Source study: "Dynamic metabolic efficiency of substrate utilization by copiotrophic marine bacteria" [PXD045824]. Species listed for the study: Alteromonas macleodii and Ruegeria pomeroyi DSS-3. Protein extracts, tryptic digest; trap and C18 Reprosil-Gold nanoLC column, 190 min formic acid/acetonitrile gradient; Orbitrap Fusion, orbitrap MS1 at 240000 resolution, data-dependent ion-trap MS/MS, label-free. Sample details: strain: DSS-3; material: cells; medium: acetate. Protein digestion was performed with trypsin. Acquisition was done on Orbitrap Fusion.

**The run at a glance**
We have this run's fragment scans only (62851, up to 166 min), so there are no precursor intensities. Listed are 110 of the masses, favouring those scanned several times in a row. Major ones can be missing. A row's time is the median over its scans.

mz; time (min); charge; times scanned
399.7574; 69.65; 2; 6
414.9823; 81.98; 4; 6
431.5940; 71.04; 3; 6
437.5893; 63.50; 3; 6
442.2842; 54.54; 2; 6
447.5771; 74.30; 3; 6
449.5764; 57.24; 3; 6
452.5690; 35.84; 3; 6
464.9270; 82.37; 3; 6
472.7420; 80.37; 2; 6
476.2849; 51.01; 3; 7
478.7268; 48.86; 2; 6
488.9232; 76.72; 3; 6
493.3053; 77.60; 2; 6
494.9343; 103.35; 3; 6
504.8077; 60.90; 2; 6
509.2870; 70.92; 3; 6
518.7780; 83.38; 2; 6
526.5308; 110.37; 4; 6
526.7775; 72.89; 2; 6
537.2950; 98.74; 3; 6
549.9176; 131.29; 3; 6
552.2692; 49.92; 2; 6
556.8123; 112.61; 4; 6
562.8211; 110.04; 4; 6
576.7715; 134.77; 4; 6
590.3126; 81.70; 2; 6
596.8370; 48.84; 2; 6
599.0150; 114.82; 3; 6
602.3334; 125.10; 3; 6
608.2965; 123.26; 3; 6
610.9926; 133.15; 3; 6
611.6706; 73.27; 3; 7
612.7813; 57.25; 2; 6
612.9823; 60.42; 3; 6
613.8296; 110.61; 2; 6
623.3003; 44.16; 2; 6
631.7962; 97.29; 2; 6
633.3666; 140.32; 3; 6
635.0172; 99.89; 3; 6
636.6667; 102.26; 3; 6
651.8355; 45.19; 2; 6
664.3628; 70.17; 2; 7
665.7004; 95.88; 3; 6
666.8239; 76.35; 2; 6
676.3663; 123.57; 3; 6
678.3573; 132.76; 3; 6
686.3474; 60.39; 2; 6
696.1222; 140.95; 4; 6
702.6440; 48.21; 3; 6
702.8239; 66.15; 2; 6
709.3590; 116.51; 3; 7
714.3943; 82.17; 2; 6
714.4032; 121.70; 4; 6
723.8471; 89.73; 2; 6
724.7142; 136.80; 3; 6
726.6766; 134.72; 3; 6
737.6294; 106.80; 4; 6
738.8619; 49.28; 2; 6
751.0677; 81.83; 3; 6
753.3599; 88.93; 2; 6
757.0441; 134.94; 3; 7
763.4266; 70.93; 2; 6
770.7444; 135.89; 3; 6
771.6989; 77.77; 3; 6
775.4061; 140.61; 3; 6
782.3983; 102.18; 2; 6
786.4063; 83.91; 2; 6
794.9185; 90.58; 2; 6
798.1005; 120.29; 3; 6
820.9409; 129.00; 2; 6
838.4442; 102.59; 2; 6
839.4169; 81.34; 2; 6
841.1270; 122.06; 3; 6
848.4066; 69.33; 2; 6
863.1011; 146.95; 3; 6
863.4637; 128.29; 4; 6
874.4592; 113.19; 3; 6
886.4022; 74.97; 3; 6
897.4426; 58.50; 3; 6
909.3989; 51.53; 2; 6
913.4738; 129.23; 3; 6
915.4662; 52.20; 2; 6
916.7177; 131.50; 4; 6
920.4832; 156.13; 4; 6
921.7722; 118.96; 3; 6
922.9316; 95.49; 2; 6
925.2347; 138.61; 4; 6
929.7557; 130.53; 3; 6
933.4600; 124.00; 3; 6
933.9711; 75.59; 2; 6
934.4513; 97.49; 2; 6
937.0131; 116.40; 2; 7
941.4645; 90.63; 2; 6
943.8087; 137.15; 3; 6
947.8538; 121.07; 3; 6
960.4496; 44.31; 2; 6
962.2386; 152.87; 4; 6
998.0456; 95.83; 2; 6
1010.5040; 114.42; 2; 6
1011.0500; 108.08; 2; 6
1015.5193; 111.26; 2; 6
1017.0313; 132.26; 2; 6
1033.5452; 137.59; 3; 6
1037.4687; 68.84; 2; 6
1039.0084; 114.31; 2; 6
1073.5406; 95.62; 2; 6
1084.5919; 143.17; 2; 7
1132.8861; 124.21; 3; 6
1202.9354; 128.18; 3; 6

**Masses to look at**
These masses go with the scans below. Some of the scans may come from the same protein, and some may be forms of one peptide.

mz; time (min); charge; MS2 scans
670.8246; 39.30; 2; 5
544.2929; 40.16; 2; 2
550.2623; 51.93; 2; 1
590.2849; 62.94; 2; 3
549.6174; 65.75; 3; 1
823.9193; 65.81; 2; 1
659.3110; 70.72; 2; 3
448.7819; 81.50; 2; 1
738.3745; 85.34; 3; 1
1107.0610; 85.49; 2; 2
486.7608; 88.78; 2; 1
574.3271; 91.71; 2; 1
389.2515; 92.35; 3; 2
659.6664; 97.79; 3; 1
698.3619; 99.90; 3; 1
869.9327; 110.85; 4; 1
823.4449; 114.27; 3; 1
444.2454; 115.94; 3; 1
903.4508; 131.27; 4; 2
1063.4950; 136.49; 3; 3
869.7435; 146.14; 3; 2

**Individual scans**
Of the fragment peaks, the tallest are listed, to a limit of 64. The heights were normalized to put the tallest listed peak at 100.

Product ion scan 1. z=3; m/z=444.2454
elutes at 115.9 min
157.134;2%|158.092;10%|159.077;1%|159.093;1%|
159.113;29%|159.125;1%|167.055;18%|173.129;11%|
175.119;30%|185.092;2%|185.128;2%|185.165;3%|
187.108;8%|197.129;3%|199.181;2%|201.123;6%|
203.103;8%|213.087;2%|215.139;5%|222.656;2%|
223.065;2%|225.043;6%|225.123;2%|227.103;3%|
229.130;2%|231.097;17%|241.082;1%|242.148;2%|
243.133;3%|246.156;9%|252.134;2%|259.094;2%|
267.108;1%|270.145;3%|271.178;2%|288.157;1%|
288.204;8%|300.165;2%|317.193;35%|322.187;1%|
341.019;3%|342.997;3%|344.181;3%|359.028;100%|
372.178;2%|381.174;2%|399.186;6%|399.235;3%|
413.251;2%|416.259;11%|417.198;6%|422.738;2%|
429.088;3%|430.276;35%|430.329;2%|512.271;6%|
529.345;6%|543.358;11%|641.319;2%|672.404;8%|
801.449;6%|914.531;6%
Sequences that fit:
#1 SVTELEELLAAR (99%)
Fragment ions:
157.134	int LA-28
158.092	y1-17
159.113	a2
173.129	int VT-28
175.119	y1
185.128	int LA
187.108	b2
201.123	int VT
203.103	int TE-28
213.087	int TE-18
215.139	int EL-28
225.123	int EL-18
229.130	y2-17
231.097	int TE
241.082	int EE-18
243.133	int EL
246.156	y2
259.094	int EE
270.145	b3-18
288.157	b3
300.165	y3-17
317.193	y3
344.181	int TEL
372.178	int ELE
399.186	b4-18
413.251	y4-17
417.198	b4
430.276	y4
512.271	b5-18
543.358	y5
641.319	b6-18
672.404	y6
801.449	y7
914.531	y8

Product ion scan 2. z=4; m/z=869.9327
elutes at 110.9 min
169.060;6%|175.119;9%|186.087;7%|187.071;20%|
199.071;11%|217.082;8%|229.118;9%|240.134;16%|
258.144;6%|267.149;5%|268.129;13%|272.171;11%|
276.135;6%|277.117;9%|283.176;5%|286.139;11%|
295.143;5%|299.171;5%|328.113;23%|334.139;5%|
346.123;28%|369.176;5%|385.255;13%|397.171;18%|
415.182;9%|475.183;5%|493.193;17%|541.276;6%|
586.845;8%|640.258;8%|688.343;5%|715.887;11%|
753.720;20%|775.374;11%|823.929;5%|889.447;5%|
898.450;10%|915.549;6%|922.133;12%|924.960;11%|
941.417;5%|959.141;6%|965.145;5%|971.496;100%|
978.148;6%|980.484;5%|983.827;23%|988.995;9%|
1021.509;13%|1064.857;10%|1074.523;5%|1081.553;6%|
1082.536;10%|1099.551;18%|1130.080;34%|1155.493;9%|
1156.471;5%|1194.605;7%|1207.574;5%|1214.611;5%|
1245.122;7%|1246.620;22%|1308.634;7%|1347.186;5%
Sequences that fit:
#1 EGVELGQAGFTEPGKQAMTDEETRPFAGLAALR (99%)
Fragment ions:
169.060	b2-18
175.119	y1
187.071	b2
258.144	a3
268.129	b3-18
276.135	int AGF
283.176	int PGK
286.139	b3
299.171	int LGQ
328.113	int TDE-18
346.123	int TDE
397.171	b4-18
415.182	b4
586.845	y11^2
715.887	y13^2
753.720	y21^3
823.929	y15^2
889.447	y16^2
898.450	y25^3
915.549	y9
922.133	y26^3
924.960	y17^2
980.484	y18-17^2
983.827	y28^3
988.995	y18^2
1021.509	y29^3
1081.553	y20^2
1130.080	y21^2
1194.605	y22^2
1245.122	y23^2
1347.186	y25^2

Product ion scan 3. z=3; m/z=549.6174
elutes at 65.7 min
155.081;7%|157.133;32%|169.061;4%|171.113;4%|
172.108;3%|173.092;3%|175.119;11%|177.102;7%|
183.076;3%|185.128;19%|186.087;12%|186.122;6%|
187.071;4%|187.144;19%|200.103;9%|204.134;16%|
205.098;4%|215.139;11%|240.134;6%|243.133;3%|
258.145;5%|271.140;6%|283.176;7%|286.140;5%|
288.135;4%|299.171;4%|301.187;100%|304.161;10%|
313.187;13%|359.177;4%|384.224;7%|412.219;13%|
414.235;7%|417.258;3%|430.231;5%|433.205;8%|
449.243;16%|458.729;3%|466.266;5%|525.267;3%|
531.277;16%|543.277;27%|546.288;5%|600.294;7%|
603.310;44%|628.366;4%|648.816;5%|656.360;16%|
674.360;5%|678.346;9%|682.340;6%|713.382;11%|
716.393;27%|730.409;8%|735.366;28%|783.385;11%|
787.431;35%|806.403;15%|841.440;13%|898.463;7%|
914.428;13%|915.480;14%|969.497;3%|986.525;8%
Sequences that fit:
#1 KEGVELGQAGFTEPGK (99%)
Fragment ions:
186.122	y2-18
204.134	y2
240.134	b2-18
258.145	b2
283.176	y3-18
286.140	int EGV
299.171	int LGQ
301.187	y3
412.219	y4-18
414.235	b4
430.231	y4
458.729	y9-18^2
525.267	b5-18
531.277	y5
543.277	b5
628.366	a6
656.360	b6
678.346	y6
713.382	b7
735.366	y7
806.403	y8
841.440	b8
969.497	b10
Probable co-eluting peptide: AIMTTDTFAK, charge 2, m/z 549.78; its peaks: b2 185.128, y4 466.266, y6 682.340, y7 783.385, y8 914.428

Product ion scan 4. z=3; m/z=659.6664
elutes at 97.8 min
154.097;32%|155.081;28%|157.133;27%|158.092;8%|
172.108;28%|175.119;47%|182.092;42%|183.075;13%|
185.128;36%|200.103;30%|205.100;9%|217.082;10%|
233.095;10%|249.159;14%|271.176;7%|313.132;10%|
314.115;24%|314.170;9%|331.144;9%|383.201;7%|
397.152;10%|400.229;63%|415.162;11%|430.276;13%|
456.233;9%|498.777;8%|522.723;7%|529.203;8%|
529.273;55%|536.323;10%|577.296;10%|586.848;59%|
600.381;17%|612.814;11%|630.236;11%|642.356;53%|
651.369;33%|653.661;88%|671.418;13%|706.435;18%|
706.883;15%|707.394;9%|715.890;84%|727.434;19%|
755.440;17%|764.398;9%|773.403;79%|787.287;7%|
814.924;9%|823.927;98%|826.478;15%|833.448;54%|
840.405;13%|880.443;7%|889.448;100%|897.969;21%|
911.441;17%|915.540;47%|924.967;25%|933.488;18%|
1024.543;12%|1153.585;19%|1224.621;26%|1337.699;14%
Relative to scan 2, this peptide measures about 1499.72 Da lighter. Shared peaks include scan 2's y1, y9, y11^2, y13^2, y15^2, y16^2 and y17^2.
Sequences that fit:
#1 QAMTDEETRPFAGLAALR (99%)
Fragment ions:
157.133	int LA-28
158.092	y1-17
172.108	a2
175.119	y1
182.092	b2-18
183.075	b2-17
185.128	int LA
200.103	b2
205.100	int MT-28
217.082	int TD
233.095	int MT
271.176	y2-17
313.132	b3-18
314.115	b3-17
331.144	b3
415.162	b4-17
430.276	y4
522.723	b9-18^2
529.203	b5-18
536.323	y10^2
586.848	y11^2
600.381	y6
651.369	y12^2
653.661	p-18^3
671.418	y7
706.883	y13-18^2
715.890	y13^2
764.398	y14-18^2
773.403	y14^2
787.287	b7-18
814.924	y15-18^2
823.927	y15^2
880.443	y16-18^2
889.448	y16^2
915.540	y9
924.967	y17^2

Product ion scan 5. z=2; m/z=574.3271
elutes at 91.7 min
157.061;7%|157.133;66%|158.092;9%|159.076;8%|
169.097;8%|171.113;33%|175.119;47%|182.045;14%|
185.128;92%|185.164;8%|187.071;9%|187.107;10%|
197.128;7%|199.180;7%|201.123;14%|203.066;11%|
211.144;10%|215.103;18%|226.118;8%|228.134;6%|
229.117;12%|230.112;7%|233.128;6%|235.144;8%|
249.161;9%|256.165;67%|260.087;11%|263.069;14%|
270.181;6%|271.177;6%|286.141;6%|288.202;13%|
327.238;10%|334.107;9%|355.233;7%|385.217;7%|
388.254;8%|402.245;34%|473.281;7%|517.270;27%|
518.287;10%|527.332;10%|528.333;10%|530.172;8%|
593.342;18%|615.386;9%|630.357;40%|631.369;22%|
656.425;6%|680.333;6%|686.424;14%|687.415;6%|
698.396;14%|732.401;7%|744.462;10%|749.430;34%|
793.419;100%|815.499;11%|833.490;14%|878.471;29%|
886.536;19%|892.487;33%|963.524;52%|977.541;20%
Sequences that fit:
#1 ALAVYIDNLR (99%)
Fragment ions:
157.133	a2
158.092	y1-17
171.113	int AV
175.119	y1
185.128	b2
201.123	int ID-28
228.134	int NL
229.117	int ID
256.165	b3
271.177	y2-17
288.202	y2
327.238	a4
355.233	b4
385.217	y3-17
402.245	y3
517.270	y4
630.357	y5
793.419	y6
892.487	y7
963.524	y8

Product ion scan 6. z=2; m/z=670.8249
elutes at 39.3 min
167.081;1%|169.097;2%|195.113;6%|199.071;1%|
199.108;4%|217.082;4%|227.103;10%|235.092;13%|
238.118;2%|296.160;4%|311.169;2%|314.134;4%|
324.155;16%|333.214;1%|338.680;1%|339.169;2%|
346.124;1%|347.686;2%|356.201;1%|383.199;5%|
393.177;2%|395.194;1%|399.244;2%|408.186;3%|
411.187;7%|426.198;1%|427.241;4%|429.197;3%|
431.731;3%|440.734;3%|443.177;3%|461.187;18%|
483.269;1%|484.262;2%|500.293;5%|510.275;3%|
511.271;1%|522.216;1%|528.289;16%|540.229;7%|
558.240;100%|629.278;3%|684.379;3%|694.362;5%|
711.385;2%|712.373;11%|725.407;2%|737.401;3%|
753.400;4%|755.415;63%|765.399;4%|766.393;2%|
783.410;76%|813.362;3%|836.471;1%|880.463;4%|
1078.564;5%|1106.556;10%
Sequences that fit:
#1 RAGAATPSAPPESE (99%)
Fragment ions:
169.097	int AP
195.113	int PP
199.108	int TP
217.082	y2-18
227.103	int PE
235.092	y2
314.134	int PES
324.155	int PPE
346.124	y3-18
347.686	b8-18^2
356.201	b4
395.194	int APPE
399.244	a5
411.187	int PPES
427.241	b5
431.731	b10-18^2
440.734	b10^2
443.177	y4-18
461.187	y4
500.293	a6
510.275	b6-18
528.289	b6
540.229	y5-18
558.240	y5
629.278	y6
684.379	a8
694.362	b8-18
712.373	b8
755.415	a9
765.399	b9-18
783.410	b9
813.362	y8
880.463	b10
1078.564	a12
1106.556	b12

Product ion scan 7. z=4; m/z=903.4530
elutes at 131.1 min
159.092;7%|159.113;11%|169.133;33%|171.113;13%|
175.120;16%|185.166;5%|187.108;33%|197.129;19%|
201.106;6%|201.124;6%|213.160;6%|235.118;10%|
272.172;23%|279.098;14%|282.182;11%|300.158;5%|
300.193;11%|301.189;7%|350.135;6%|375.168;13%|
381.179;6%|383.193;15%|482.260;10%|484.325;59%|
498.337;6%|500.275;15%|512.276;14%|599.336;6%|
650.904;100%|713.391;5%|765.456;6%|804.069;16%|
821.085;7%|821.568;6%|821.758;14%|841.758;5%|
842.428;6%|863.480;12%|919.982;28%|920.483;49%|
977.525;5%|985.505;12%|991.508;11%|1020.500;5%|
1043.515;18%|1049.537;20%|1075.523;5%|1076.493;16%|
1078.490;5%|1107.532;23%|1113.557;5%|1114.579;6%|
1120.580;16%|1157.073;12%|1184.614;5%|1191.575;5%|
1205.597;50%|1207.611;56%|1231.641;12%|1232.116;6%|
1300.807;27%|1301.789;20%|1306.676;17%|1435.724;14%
Sequences that fit:
#1 VSGHTTYRSVIPVEDMPEELRWNAATLWAGPK (80%)
Fragment ions:
159.092	Imm-W
159.113	a2
187.108	b2
282.182	int SVI-18
300.193	int SVI
301.189	y3
804.069	y21^3
841.758	y22^3
919.982	y16^2
920.483	y16^2 iso1
985.505	y17^2
1107.532	y19^2
1157.073	y20^2
1184.614	b11-17
1205.597	y21^2

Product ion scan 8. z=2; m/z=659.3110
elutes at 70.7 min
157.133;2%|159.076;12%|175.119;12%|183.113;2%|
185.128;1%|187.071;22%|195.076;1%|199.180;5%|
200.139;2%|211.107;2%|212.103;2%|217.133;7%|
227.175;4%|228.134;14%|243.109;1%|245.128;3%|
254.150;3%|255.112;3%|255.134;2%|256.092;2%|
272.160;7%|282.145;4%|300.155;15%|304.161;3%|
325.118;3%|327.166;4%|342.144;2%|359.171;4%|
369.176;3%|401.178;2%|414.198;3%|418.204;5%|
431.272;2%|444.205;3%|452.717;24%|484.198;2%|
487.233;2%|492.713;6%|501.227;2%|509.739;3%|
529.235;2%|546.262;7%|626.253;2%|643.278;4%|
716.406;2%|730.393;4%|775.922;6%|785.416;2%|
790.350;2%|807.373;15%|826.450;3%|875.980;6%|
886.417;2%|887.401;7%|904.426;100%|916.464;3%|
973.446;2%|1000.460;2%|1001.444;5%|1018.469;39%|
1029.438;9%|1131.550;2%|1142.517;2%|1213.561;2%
Sequences that fit:
#1 DAINPFNQNER (99%)
Fragment ions:
157.133	int AI-28
159.076	a2
175.119	y1
185.128	int AI
187.071	b2
200.139	int IN-28
212.103	int NP
217.133	int PF-28
228.134	int IN
243.109	int NQ
245.128	int PF
272.160	a3
282.145	b3-18
300.155	b3
304.161	y2
359.171	int NPF
401.178	y3-17
414.198	b4
418.204	y3
444.205	y7-17^2
452.717	y7^2
487.233	int PFNQ
501.227	y8-17^2
509.739	y8^2
529.235	y4-17
546.262	y4
643.278	y5-17
790.350	y6-17
807.373	y6
886.417	y7-18
887.401	y7-17
904.426	y7
1000.460	y8-18
1001.444	y8-17
1018.469	y8
1131.550	y9

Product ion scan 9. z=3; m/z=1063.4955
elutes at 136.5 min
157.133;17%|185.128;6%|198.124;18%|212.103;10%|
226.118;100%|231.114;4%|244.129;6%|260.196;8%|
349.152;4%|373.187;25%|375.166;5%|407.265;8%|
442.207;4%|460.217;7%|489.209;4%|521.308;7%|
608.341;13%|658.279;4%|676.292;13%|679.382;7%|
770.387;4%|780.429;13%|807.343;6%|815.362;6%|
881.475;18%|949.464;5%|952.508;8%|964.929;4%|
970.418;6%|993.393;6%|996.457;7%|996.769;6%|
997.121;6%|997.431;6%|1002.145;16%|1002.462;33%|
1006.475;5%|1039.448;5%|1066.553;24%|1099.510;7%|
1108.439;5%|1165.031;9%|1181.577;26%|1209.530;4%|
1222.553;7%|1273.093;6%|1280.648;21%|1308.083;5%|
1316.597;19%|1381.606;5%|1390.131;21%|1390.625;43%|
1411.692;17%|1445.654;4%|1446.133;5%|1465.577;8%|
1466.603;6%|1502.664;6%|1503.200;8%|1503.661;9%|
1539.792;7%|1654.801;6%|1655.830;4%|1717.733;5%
Sequences that fit:
#1 ALPQFSTDMADDELDKMVDNATTASNFLK (99%)
Fragment ions:
157.133	a2
185.128	b2
198.124	int PQ-28
226.118	int PQ
231.114	int MV
244.129	int DK
260.196	y2
349.152	int SNF
373.187	int PQF
407.265	y3
460.217	int PQFS
521.308	y4
608.341	y5
676.292	int PQFSTD
679.382	y6
770.387	y14^2
780.429	y7
881.475	y8
952.508	y9
1006.475	y18^2
1066.553	y10
1099.510	y20^2
1165.031	y21^2
1181.577	y11
1222.553	y22^2
1273.093	y23^2
1280.648	y12
1308.083	y24-17^2
1316.597	y24^2
1381.606	y25-17^2
1390.131	y25^2
1390.625	y25^2 iso1
1411.692	y13
1445.654	y26-17^2
1502.664	y27^2
1539.792	y14
1654.801	y15

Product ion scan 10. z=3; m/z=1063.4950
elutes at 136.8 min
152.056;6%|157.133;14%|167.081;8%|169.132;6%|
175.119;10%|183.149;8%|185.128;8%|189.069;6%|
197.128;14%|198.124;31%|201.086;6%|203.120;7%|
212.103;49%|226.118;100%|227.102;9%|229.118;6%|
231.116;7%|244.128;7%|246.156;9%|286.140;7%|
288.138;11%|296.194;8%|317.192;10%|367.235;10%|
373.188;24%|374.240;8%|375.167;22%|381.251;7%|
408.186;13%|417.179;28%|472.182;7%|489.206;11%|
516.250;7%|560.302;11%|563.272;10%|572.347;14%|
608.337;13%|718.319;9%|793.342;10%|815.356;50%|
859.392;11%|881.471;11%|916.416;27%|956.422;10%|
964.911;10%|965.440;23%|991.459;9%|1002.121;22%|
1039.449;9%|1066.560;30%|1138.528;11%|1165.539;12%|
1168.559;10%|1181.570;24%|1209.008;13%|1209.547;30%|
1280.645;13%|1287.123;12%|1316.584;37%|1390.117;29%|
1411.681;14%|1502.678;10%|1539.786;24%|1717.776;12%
The same precursor as scan 9 and at about the same time. Shared peaks include scan 9's y10, y11, y12, y13, y14, y24^2, y25^2 and y27^2.
Sequences that fit:
#1 ALPQFSTDMADDELDKMVDNATTASNFLK (90%)
Fragment ions:
157.133	a2
185.128	b2
373.188	int PQF
375.167	int DKM
608.337	y5
881.471	y8
991.459	b9
1002.121	y27^3
1066.560	y10
1181.570	y11
1280.645	y12
1316.584	y24^2
1390.117	y25^2
1411.681	y13
1502.678	y27^2
1539.786	y14

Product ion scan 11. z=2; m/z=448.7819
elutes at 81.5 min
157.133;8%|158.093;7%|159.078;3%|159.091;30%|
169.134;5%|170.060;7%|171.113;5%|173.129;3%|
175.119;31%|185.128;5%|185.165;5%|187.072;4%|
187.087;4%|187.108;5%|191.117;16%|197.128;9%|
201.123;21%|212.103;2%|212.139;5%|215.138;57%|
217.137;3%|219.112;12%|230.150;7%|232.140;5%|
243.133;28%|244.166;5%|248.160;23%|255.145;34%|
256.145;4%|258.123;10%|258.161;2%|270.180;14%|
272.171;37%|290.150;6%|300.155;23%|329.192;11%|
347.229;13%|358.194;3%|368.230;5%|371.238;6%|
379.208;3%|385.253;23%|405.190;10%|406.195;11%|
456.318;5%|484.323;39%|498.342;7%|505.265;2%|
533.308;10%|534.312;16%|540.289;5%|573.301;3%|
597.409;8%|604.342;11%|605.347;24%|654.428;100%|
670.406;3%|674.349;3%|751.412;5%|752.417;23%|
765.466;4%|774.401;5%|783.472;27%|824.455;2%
Sequences that fit:
#1 LEGLVIPR (99%)
Fragment ions:
158.093	y1-17
159.078	int EG-28
171.113	int GL
175.119	y1
187.072	int EG
215.138	a2
243.133	b2
255.145	y2-17
270.180	int GLV
272.171	y2
300.155	b3
368.230	y3-17
385.253	y3
484.323	y4
597.409	y5
654.428	y6
765.466	y7-18
783.472	y7

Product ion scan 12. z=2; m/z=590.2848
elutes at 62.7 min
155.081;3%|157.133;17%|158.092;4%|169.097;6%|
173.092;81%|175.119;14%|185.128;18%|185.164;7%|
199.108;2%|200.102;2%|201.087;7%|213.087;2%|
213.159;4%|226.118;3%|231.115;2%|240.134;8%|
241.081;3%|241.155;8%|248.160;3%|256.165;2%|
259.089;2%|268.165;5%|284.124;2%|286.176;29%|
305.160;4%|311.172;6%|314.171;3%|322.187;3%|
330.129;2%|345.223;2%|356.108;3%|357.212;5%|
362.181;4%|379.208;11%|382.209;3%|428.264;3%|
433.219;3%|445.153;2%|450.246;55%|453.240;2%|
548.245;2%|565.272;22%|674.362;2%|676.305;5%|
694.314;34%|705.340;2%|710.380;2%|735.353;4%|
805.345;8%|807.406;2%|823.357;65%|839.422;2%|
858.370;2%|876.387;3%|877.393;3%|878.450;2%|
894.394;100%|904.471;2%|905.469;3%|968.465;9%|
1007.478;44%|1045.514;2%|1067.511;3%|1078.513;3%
Sequences that fit:
#1 TALAEEDAGFR (99%)
Fragment ions:
155.081	b2-18
157.133	int AL-28
158.092	y1-17
173.092	b2
175.119	y1
185.128	int AL
201.087	int AE
256.165	int ALA
268.165	b3-18
286.176	b3
305.160	y2-17
314.171	int LAE
322.187	y2
330.129	int AEE
357.212	b4
362.181	y3-17
379.208	y3
433.219	y4-17
445.153	int AEED
450.246	y4
548.245	y5-17
565.272	y5
676.305	y6-18
694.314	y6
805.345	y7-18
823.357	y7
876.387	y8-18
877.393	y8-18 iso1
894.394	y8
1007.478	y9
1078.513	y10

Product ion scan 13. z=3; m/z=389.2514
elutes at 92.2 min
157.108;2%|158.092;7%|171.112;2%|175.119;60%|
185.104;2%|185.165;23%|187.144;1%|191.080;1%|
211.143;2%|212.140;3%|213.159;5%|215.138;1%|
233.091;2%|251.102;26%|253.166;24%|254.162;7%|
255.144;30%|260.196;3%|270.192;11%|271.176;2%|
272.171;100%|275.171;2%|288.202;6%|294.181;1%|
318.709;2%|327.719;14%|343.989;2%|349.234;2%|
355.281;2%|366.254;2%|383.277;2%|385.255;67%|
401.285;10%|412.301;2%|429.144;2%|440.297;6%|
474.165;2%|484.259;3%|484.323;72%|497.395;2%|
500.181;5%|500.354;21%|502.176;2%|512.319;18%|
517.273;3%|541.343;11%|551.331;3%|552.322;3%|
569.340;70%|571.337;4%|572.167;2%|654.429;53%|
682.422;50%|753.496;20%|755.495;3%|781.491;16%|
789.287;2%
Relative to scan 11, the neutral mass is about 269.18 Da heavier. Recurring here: scan 11's y1, y2, y3, y4 and y6. Shifted by that mass: that scan's b2 to 512.319 (b4 here), b3 to 569.340 (b5 here).
Sequences that fit:
#1 LRLEGLVIPR (99%)
Fragment ions:
157.108	y1-18
158.092	y1-17
171.112	int GL
175.119	y1
185.165	int LV-28
211.143	int IP
213.159	int LV
253.166	b2-17
254.162	y2-18
255.144	y2-17
270.192	b2
272.171	y2
327.719	y6^2
355.281	a3
383.277	b3
385.255	y3
484.323	y4
512.319	b4
541.343	a5
551.331	b5-18
569.340	b5
654.429	y6
682.422	b6
753.496	a7
781.491	b7

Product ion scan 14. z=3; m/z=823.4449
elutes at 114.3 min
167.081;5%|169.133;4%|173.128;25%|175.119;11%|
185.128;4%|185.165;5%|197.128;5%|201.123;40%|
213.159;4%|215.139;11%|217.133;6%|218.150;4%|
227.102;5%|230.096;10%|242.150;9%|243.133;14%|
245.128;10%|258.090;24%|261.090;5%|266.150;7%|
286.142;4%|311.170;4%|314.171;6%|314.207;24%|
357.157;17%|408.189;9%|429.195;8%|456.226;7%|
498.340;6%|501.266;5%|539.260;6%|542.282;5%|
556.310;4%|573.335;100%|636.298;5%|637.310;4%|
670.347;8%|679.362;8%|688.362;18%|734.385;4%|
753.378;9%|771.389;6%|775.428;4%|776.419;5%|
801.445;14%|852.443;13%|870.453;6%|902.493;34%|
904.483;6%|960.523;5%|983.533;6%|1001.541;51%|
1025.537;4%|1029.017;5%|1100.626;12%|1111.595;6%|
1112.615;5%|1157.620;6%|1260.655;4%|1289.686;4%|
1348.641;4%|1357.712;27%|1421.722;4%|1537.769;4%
Sequences that fit:
#1 LEADLGATVIQPC(cam)VVTLDPVTTR (90%)
Fragment ions:
169.133	int PV-28
173.128	int TV-28
175.119	y1
185.165	int VI-28
197.128	int PV
201.123	int TV
213.159	int VI
215.139	a2
230.096	int PC(cam)-28
242.150	int IQ
243.133	b2
258.090	int PC(cam)
286.142	int DLG
314.171	b3
314.207	int TVI
357.157	int PC(cam)V
429.195	b4
456.226	int PC(cam)VV
542.282	b5
556.310	y5-17
573.335	y5
670.347	b7
679.362	y12^2
688.362	y6
734.385	y13-18^2
753.378	b8-18
771.389	b8
801.445	y7
852.443	b9-18
870.453	b9
902.493	y8
983.533	b10
1100.626	y10
1111.595	b11
1260.655	y11
1357.712	y12

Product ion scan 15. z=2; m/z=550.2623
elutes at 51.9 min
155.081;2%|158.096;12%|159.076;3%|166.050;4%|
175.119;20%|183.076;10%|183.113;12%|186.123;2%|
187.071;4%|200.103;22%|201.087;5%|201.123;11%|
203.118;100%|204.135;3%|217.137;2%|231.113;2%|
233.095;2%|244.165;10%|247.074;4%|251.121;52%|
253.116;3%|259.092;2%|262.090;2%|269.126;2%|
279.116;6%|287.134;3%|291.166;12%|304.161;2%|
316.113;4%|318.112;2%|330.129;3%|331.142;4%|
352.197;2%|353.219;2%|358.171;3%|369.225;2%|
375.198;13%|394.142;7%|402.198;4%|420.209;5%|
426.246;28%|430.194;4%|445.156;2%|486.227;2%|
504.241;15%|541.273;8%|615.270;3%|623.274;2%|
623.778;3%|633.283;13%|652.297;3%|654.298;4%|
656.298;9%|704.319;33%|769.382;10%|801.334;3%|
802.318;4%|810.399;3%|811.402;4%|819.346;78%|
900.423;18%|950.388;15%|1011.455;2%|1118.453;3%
Sequences that fit:
#1 AQMLDDGPPR (99%)
Fragment ions:
175.119	y1
183.076	b2-17
200.103	b2
331.142	b3
352.197	y3-17
369.225	y3
426.246	y4
541.273	y5
656.298	y6
769.382	y7
900.423	y8
1011.455	y9-17
Probable co-eluting peptide: FMDAEEAER, charge 2, m/z 549.23; its peaks: b2 279.116, y2 304.161, y3 375.198, b3 394.142, y4 504.241, y5 633.283, y6 704.319, y7 819.346, y8 950.388

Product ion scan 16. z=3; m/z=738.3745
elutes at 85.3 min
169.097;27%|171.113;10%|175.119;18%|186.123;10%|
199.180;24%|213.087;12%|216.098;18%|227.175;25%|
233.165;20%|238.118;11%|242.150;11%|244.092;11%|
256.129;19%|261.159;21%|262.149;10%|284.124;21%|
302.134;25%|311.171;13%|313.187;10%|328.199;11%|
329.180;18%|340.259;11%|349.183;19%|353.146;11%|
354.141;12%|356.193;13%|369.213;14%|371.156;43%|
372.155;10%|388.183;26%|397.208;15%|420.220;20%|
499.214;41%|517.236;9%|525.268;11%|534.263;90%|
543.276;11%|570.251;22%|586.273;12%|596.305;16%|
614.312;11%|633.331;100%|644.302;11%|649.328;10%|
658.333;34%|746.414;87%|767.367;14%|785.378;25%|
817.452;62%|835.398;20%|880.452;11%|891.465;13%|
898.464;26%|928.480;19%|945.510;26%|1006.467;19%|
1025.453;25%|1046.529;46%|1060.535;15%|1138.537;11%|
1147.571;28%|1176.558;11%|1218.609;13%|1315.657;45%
Sequences that fit:
#1 ETALQAGGGIPASDQALVNASSR (99%)
Fragment ions:
169.097	int PA
171.113	int GI
175.119	y1
213.087	b2-18
216.098	int DQ-28
238.118	int PAS-18
242.150	int LQ
244.092	int DQ
256.129	int PAS
262.149	y2
284.124	b3-18
302.134	b3
313.187	int ALQ
349.183	y3
369.213	int IPAS
371.156	int PASD
397.208	b4-18
420.220	y4
499.214	int PASDQ
517.236	y5-17
525.268	b5-18
534.263	y5
543.276	b5
570.251	int PASDQA
596.305	b6-18
614.312	b6
633.331	y6
649.328	y13-18^2
658.333	y13^2
746.414	y7
767.367	b9-18
785.378	b9
817.452	y8
880.452	b10-18
898.464	b10
928.480	y9-17
945.510	y9
1060.535	y10
1147.571	y11
1218.609	y12
1315.657	y13

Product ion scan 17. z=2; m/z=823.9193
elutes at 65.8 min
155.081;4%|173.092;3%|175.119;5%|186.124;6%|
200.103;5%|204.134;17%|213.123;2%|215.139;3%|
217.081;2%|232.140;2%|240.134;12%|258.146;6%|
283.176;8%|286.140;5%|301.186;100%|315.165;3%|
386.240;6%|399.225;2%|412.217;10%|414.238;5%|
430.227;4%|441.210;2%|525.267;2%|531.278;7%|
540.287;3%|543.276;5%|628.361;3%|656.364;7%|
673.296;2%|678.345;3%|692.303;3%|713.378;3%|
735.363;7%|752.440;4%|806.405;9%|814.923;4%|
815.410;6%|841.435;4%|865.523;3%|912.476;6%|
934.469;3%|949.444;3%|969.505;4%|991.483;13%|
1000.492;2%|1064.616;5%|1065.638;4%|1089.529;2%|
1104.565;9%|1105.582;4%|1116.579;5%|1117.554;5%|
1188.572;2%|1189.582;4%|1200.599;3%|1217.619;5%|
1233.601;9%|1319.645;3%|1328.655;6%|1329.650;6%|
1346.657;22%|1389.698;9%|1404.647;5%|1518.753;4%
The same neutral mass as scan 3, at another charge and at about the same time. Shared peaks include scan 3's b10, y2, y3, y4, y5, y6, y7 and y8.
Sequences that fit:
#1 KEGVELGQAGFTEPGK (99%)
Fragment ions:
155.081	int PG
186.124	y2-18
200.103	int QA
204.134	y2
240.134	b2-18
258.146	b2
283.176	y3-18
286.140	int EGV
301.186	y3
315.165	b3
386.240	a4
399.225	int GVEL
412.217	y4-18
414.238	b4
430.227	y4
525.267	b5-18
531.278	y5
543.276	b5
628.361	a6
656.364	b6
678.345	y6
713.378	b7
735.363	y7
806.405	y8
814.923	p-18^2
815.410	p-17^2
841.435	b8
912.476	b9
934.469	y9
969.505	b10
991.483	y10
1104.565	y11
1116.579	b11
1200.599	b12-17
1217.619	b12
1233.601	y12
1328.655	b13-18
1329.650	b13-17
1346.657	b13
1389.698	y14
1518.753	y15

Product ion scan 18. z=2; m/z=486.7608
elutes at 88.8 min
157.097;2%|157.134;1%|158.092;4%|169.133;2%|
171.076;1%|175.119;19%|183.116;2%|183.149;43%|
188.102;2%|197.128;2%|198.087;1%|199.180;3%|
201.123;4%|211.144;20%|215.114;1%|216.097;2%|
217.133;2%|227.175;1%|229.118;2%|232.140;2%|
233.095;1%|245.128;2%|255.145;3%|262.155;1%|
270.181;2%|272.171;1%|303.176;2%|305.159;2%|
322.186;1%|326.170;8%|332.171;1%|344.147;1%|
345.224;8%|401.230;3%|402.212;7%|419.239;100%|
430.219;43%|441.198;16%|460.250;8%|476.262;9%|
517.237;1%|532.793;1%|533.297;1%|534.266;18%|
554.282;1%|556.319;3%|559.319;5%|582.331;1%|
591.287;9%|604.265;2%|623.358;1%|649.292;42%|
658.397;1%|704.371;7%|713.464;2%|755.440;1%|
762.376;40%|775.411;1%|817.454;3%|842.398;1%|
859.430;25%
Sequences that fit:
#1 IPLDDPFR (99%)
Fragment ions:
158.092	y1-17
175.119	y1
183.149	a2
201.123	int LD-28
211.144	b2
217.133	int PF-28
229.118	int LD
245.128	int PF
305.159	y2-17
322.186	y2
326.170	int PLD
344.147	int LDD
401.230	y3-18
402.212	y3-17
419.239	y3
430.219	y7^2
441.198	int PLDD
517.237	y4-17
534.266	y4
554.282	b5
649.292	y5
762.376	y6
842.398	y7-17
859.430	y7
Probable co-eluting peptide: GVILDGFPR, charge 2, m/z 487.28; its peaks: b2 157.097, b3 270.181, y2 272.171, y4 476.262, y5 591.287, y6 704.371, y7 817.454

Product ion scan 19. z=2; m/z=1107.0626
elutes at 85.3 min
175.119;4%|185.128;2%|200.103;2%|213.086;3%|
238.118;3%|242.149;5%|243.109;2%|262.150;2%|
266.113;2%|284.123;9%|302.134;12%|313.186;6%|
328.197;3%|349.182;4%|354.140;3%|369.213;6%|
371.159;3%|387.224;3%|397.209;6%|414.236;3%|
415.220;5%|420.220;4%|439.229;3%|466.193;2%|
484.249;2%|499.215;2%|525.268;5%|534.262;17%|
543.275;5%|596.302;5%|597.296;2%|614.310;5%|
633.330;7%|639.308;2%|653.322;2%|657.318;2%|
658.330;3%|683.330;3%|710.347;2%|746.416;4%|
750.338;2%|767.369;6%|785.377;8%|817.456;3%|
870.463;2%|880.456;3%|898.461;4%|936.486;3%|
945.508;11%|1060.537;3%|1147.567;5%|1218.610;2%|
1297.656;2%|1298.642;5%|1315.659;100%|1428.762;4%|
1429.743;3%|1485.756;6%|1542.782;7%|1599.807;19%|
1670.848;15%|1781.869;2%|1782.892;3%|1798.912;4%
Same neutral mass as scan 16, in a different charge state and at about the same time. Recurring here: that scan's y7, y8, y9, y10, y11, y12, y13 and y13^2.
Sequences that fit:
#1 ETALQAGGGIPASDQALVNASSR (99%)
Fragment ions:
175.119	y1
185.128	int AL
200.103	int QA
213.086	b2-18
242.149	int LQ
243.109	int AGGG
262.150	y2
284.123	b3-18
302.134	b3
313.186	int ALQ
349.182	y3
369.213	int IPAS
387.224	a4
397.209	b4-18
414.236	int TALQ
415.220	b4
420.220	y4
499.215	int PASDQ
525.268	b5-18
534.262	y5
543.275	b5
596.302	b6-18
614.310	b6
633.330	y6
653.322	b7-18
658.330	y13^2
710.347	b8-18
746.416	y7
767.369	b9-18
785.377	b9
817.456	y8
870.463	a10
880.456	b10-18
898.461	b10
945.508	y9
1060.537	y10
1147.567	y11
1218.610	y12
1297.656	y13-18
1298.642	y13-17
1315.659	y13
1485.756	y15
1542.782	y16
1599.807	y17
1670.848	y18
1781.869	y19-17
1798.912	y19

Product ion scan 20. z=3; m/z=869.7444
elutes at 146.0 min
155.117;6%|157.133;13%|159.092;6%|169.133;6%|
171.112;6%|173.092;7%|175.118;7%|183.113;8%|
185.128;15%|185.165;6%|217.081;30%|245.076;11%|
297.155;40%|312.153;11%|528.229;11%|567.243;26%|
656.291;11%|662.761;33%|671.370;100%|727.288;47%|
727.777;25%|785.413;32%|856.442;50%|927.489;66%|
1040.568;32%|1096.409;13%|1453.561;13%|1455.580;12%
Sequences that fit: unknown

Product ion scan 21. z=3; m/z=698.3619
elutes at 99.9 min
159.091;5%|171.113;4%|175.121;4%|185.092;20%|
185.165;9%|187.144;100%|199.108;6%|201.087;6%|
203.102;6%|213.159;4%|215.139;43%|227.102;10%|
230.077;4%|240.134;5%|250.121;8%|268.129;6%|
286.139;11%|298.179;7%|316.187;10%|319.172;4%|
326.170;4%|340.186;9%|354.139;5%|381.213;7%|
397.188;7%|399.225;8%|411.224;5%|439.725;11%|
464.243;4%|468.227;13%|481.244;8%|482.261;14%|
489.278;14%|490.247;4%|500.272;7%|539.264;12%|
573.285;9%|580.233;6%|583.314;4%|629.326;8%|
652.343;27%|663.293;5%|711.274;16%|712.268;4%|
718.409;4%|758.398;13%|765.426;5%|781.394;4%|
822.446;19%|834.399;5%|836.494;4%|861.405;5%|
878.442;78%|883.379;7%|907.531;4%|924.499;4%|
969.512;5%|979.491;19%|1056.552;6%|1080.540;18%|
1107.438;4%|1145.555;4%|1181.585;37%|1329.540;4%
Sequences that fit: no reliable match
A peptide near this m/z would explain some peaks: HTDPEMPTESFGLYGLSGR, charge 3, m/z 698.66; its peaks: y1 175.121, y3 319.172, b3 354.139, y5 489.278, b5 580.233, y6 652.343, b6 711.274, y7 765.426, y8 822.446, y9 969.512, y10 1056.552, b12 1329.540

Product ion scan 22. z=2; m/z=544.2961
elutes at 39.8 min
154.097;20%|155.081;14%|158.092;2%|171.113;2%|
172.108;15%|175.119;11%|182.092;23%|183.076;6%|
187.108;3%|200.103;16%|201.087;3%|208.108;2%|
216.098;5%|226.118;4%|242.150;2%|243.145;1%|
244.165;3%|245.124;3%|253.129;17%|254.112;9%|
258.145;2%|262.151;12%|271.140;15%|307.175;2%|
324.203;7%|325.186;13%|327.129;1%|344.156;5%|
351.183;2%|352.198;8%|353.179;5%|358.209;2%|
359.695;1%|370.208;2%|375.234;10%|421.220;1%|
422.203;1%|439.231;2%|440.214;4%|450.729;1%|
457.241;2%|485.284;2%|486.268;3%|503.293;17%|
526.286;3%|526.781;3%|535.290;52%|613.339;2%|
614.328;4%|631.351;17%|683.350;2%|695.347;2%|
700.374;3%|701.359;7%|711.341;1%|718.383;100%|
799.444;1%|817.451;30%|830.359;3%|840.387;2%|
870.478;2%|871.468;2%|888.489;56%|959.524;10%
Sequences that fit:
#1 QAAVSQQLSR (99%)
Fragment ions:
158.092	y1-17
171.113	int AV
172.108	a2
175.119	y1
182.092	b2-18
183.076	b2-17
187.108	int VS
200.103	b2
216.098	int SQ
242.150	int QL
243.145	a3
245.124	y2-17
253.129	b3-18
254.112	b3-17
258.145	int AVS
262.151	y2
271.140	b3
307.175	y5-18^2
344.156	int SQQ
351.183	y6-17^2
352.198	b4-18
353.179	b4-17
358.209	y3-17
359.695	y6^2
370.208	b4
375.234	y3
439.231	b5-18
440.214	b5-17
457.241	b5
485.284	y4-18
486.268	y4-17
503.293	y4
535.290	p-18^2
613.339	y5-18
614.328	y5-17
631.351	y5
695.347	b7-18
700.374	y6-18
701.359	y6-17
718.383	y6
799.444	y7-18
817.451	y7
870.478	y8-18
871.468	y8-17
888.489	y8
959.524	y9

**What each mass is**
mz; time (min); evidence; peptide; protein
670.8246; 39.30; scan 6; RAGAATPSAPPESE; Uncharacterized protein (Q5LN40)
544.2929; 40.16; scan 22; QAAVSQQLSR; Transcriptional regulator SoxR (Q5LUR4)
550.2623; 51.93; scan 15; AQMLDDGPPR; Monooxygenase, putative (Q5LM72)
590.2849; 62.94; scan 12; TALAEEDAGFR; Uncharacterized protein (Q5LN40)
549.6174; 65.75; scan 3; KEGVELGQAGFTEPGK; DUF177 domain-containing protein (Q5LQJ8)
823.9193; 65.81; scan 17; KEGVELGQAGFTEPGK; DUF177 domain-containing protein (Q5LQJ8)
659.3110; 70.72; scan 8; DAINPFNQNER; Uncharacterized protein (Q5LN40)
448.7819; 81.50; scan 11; LEGLVIPR; Transcriptional regulator SoxR (Q5LUR4)
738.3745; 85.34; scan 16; ETALQAGGGIPASDQALVNASSR; Uncharacterized protein (Q5LN40)
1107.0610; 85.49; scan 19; ETALQAGGGIPASDQALVNASSR; Uncharacterized protein (Q5LN40)
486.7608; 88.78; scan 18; IPLDDPFR; Monooxygenase, putative (Q5LM72)
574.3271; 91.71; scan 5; ALAVYIDNLR; Monooxygenase, putative (Q5LM72)
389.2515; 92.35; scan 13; LRLEGLVIPR; Transcriptional regulator SoxR (Q5LUR4)
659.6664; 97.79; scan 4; QAMTDEETRPFAGLAALR; DUF177 domain-containing protein (Q5LQJ8)
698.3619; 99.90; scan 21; no label; -
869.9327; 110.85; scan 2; EGVELGQAGFTEPGKQAMTDEETRPFAGLAALR; DUF177 domain-containing protein (Q5LQJ8)
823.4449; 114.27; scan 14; LEADLGATVIQPC(cam)VVTLDPVTTR; DUF177 domain-containing protein (Q5LQJ8)
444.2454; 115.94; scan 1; SVTELEELLAAR; Transcriptional regulator SoxR (Q5LUR4)
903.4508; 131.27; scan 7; VSGHTTYRSVIPVEDMPEELRWNAATLWAGPK (uncertain); Monooxygenase, putative (Q5LM72), if the peptide is right
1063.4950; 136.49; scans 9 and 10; ALPQFSTDMADDELDKMVDNATTASNFLK; Transcriptional regulator SoxR (Q5LUR4)
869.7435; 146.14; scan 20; no label; -

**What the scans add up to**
- Scans 1, 9, 10, 11, 13 and 22: 5 peptides of Transcriptional regulator SoxR (SPO0989, Q5LUR4). These scans cover residues 19-47 and 67-98 of its 128 residues.
- Scans 2, 3, 4, 14 and 17: 4 peptides of DUF177 domain-containing protein (SPO2491, Q5LQJ8). These scans cover residues 83-105 and 162-195 of its 202 residues.
- Scans 5, 15 and 18: 3 peptides of Monooxygenase, putative (SPO3692, Q5LM72). These scans cover residues 66-75, 88-95 and 169-178 of its 395 residues. Scan 7 may belong here too.
- Scans 6, 8, 12, 16 and 19: 4 peptides of Uncharacterized protein (SPO3372, Q5LN40). These scans cover residues 99-121, 130-140, 164-174 and 177-190 of its 190 residues.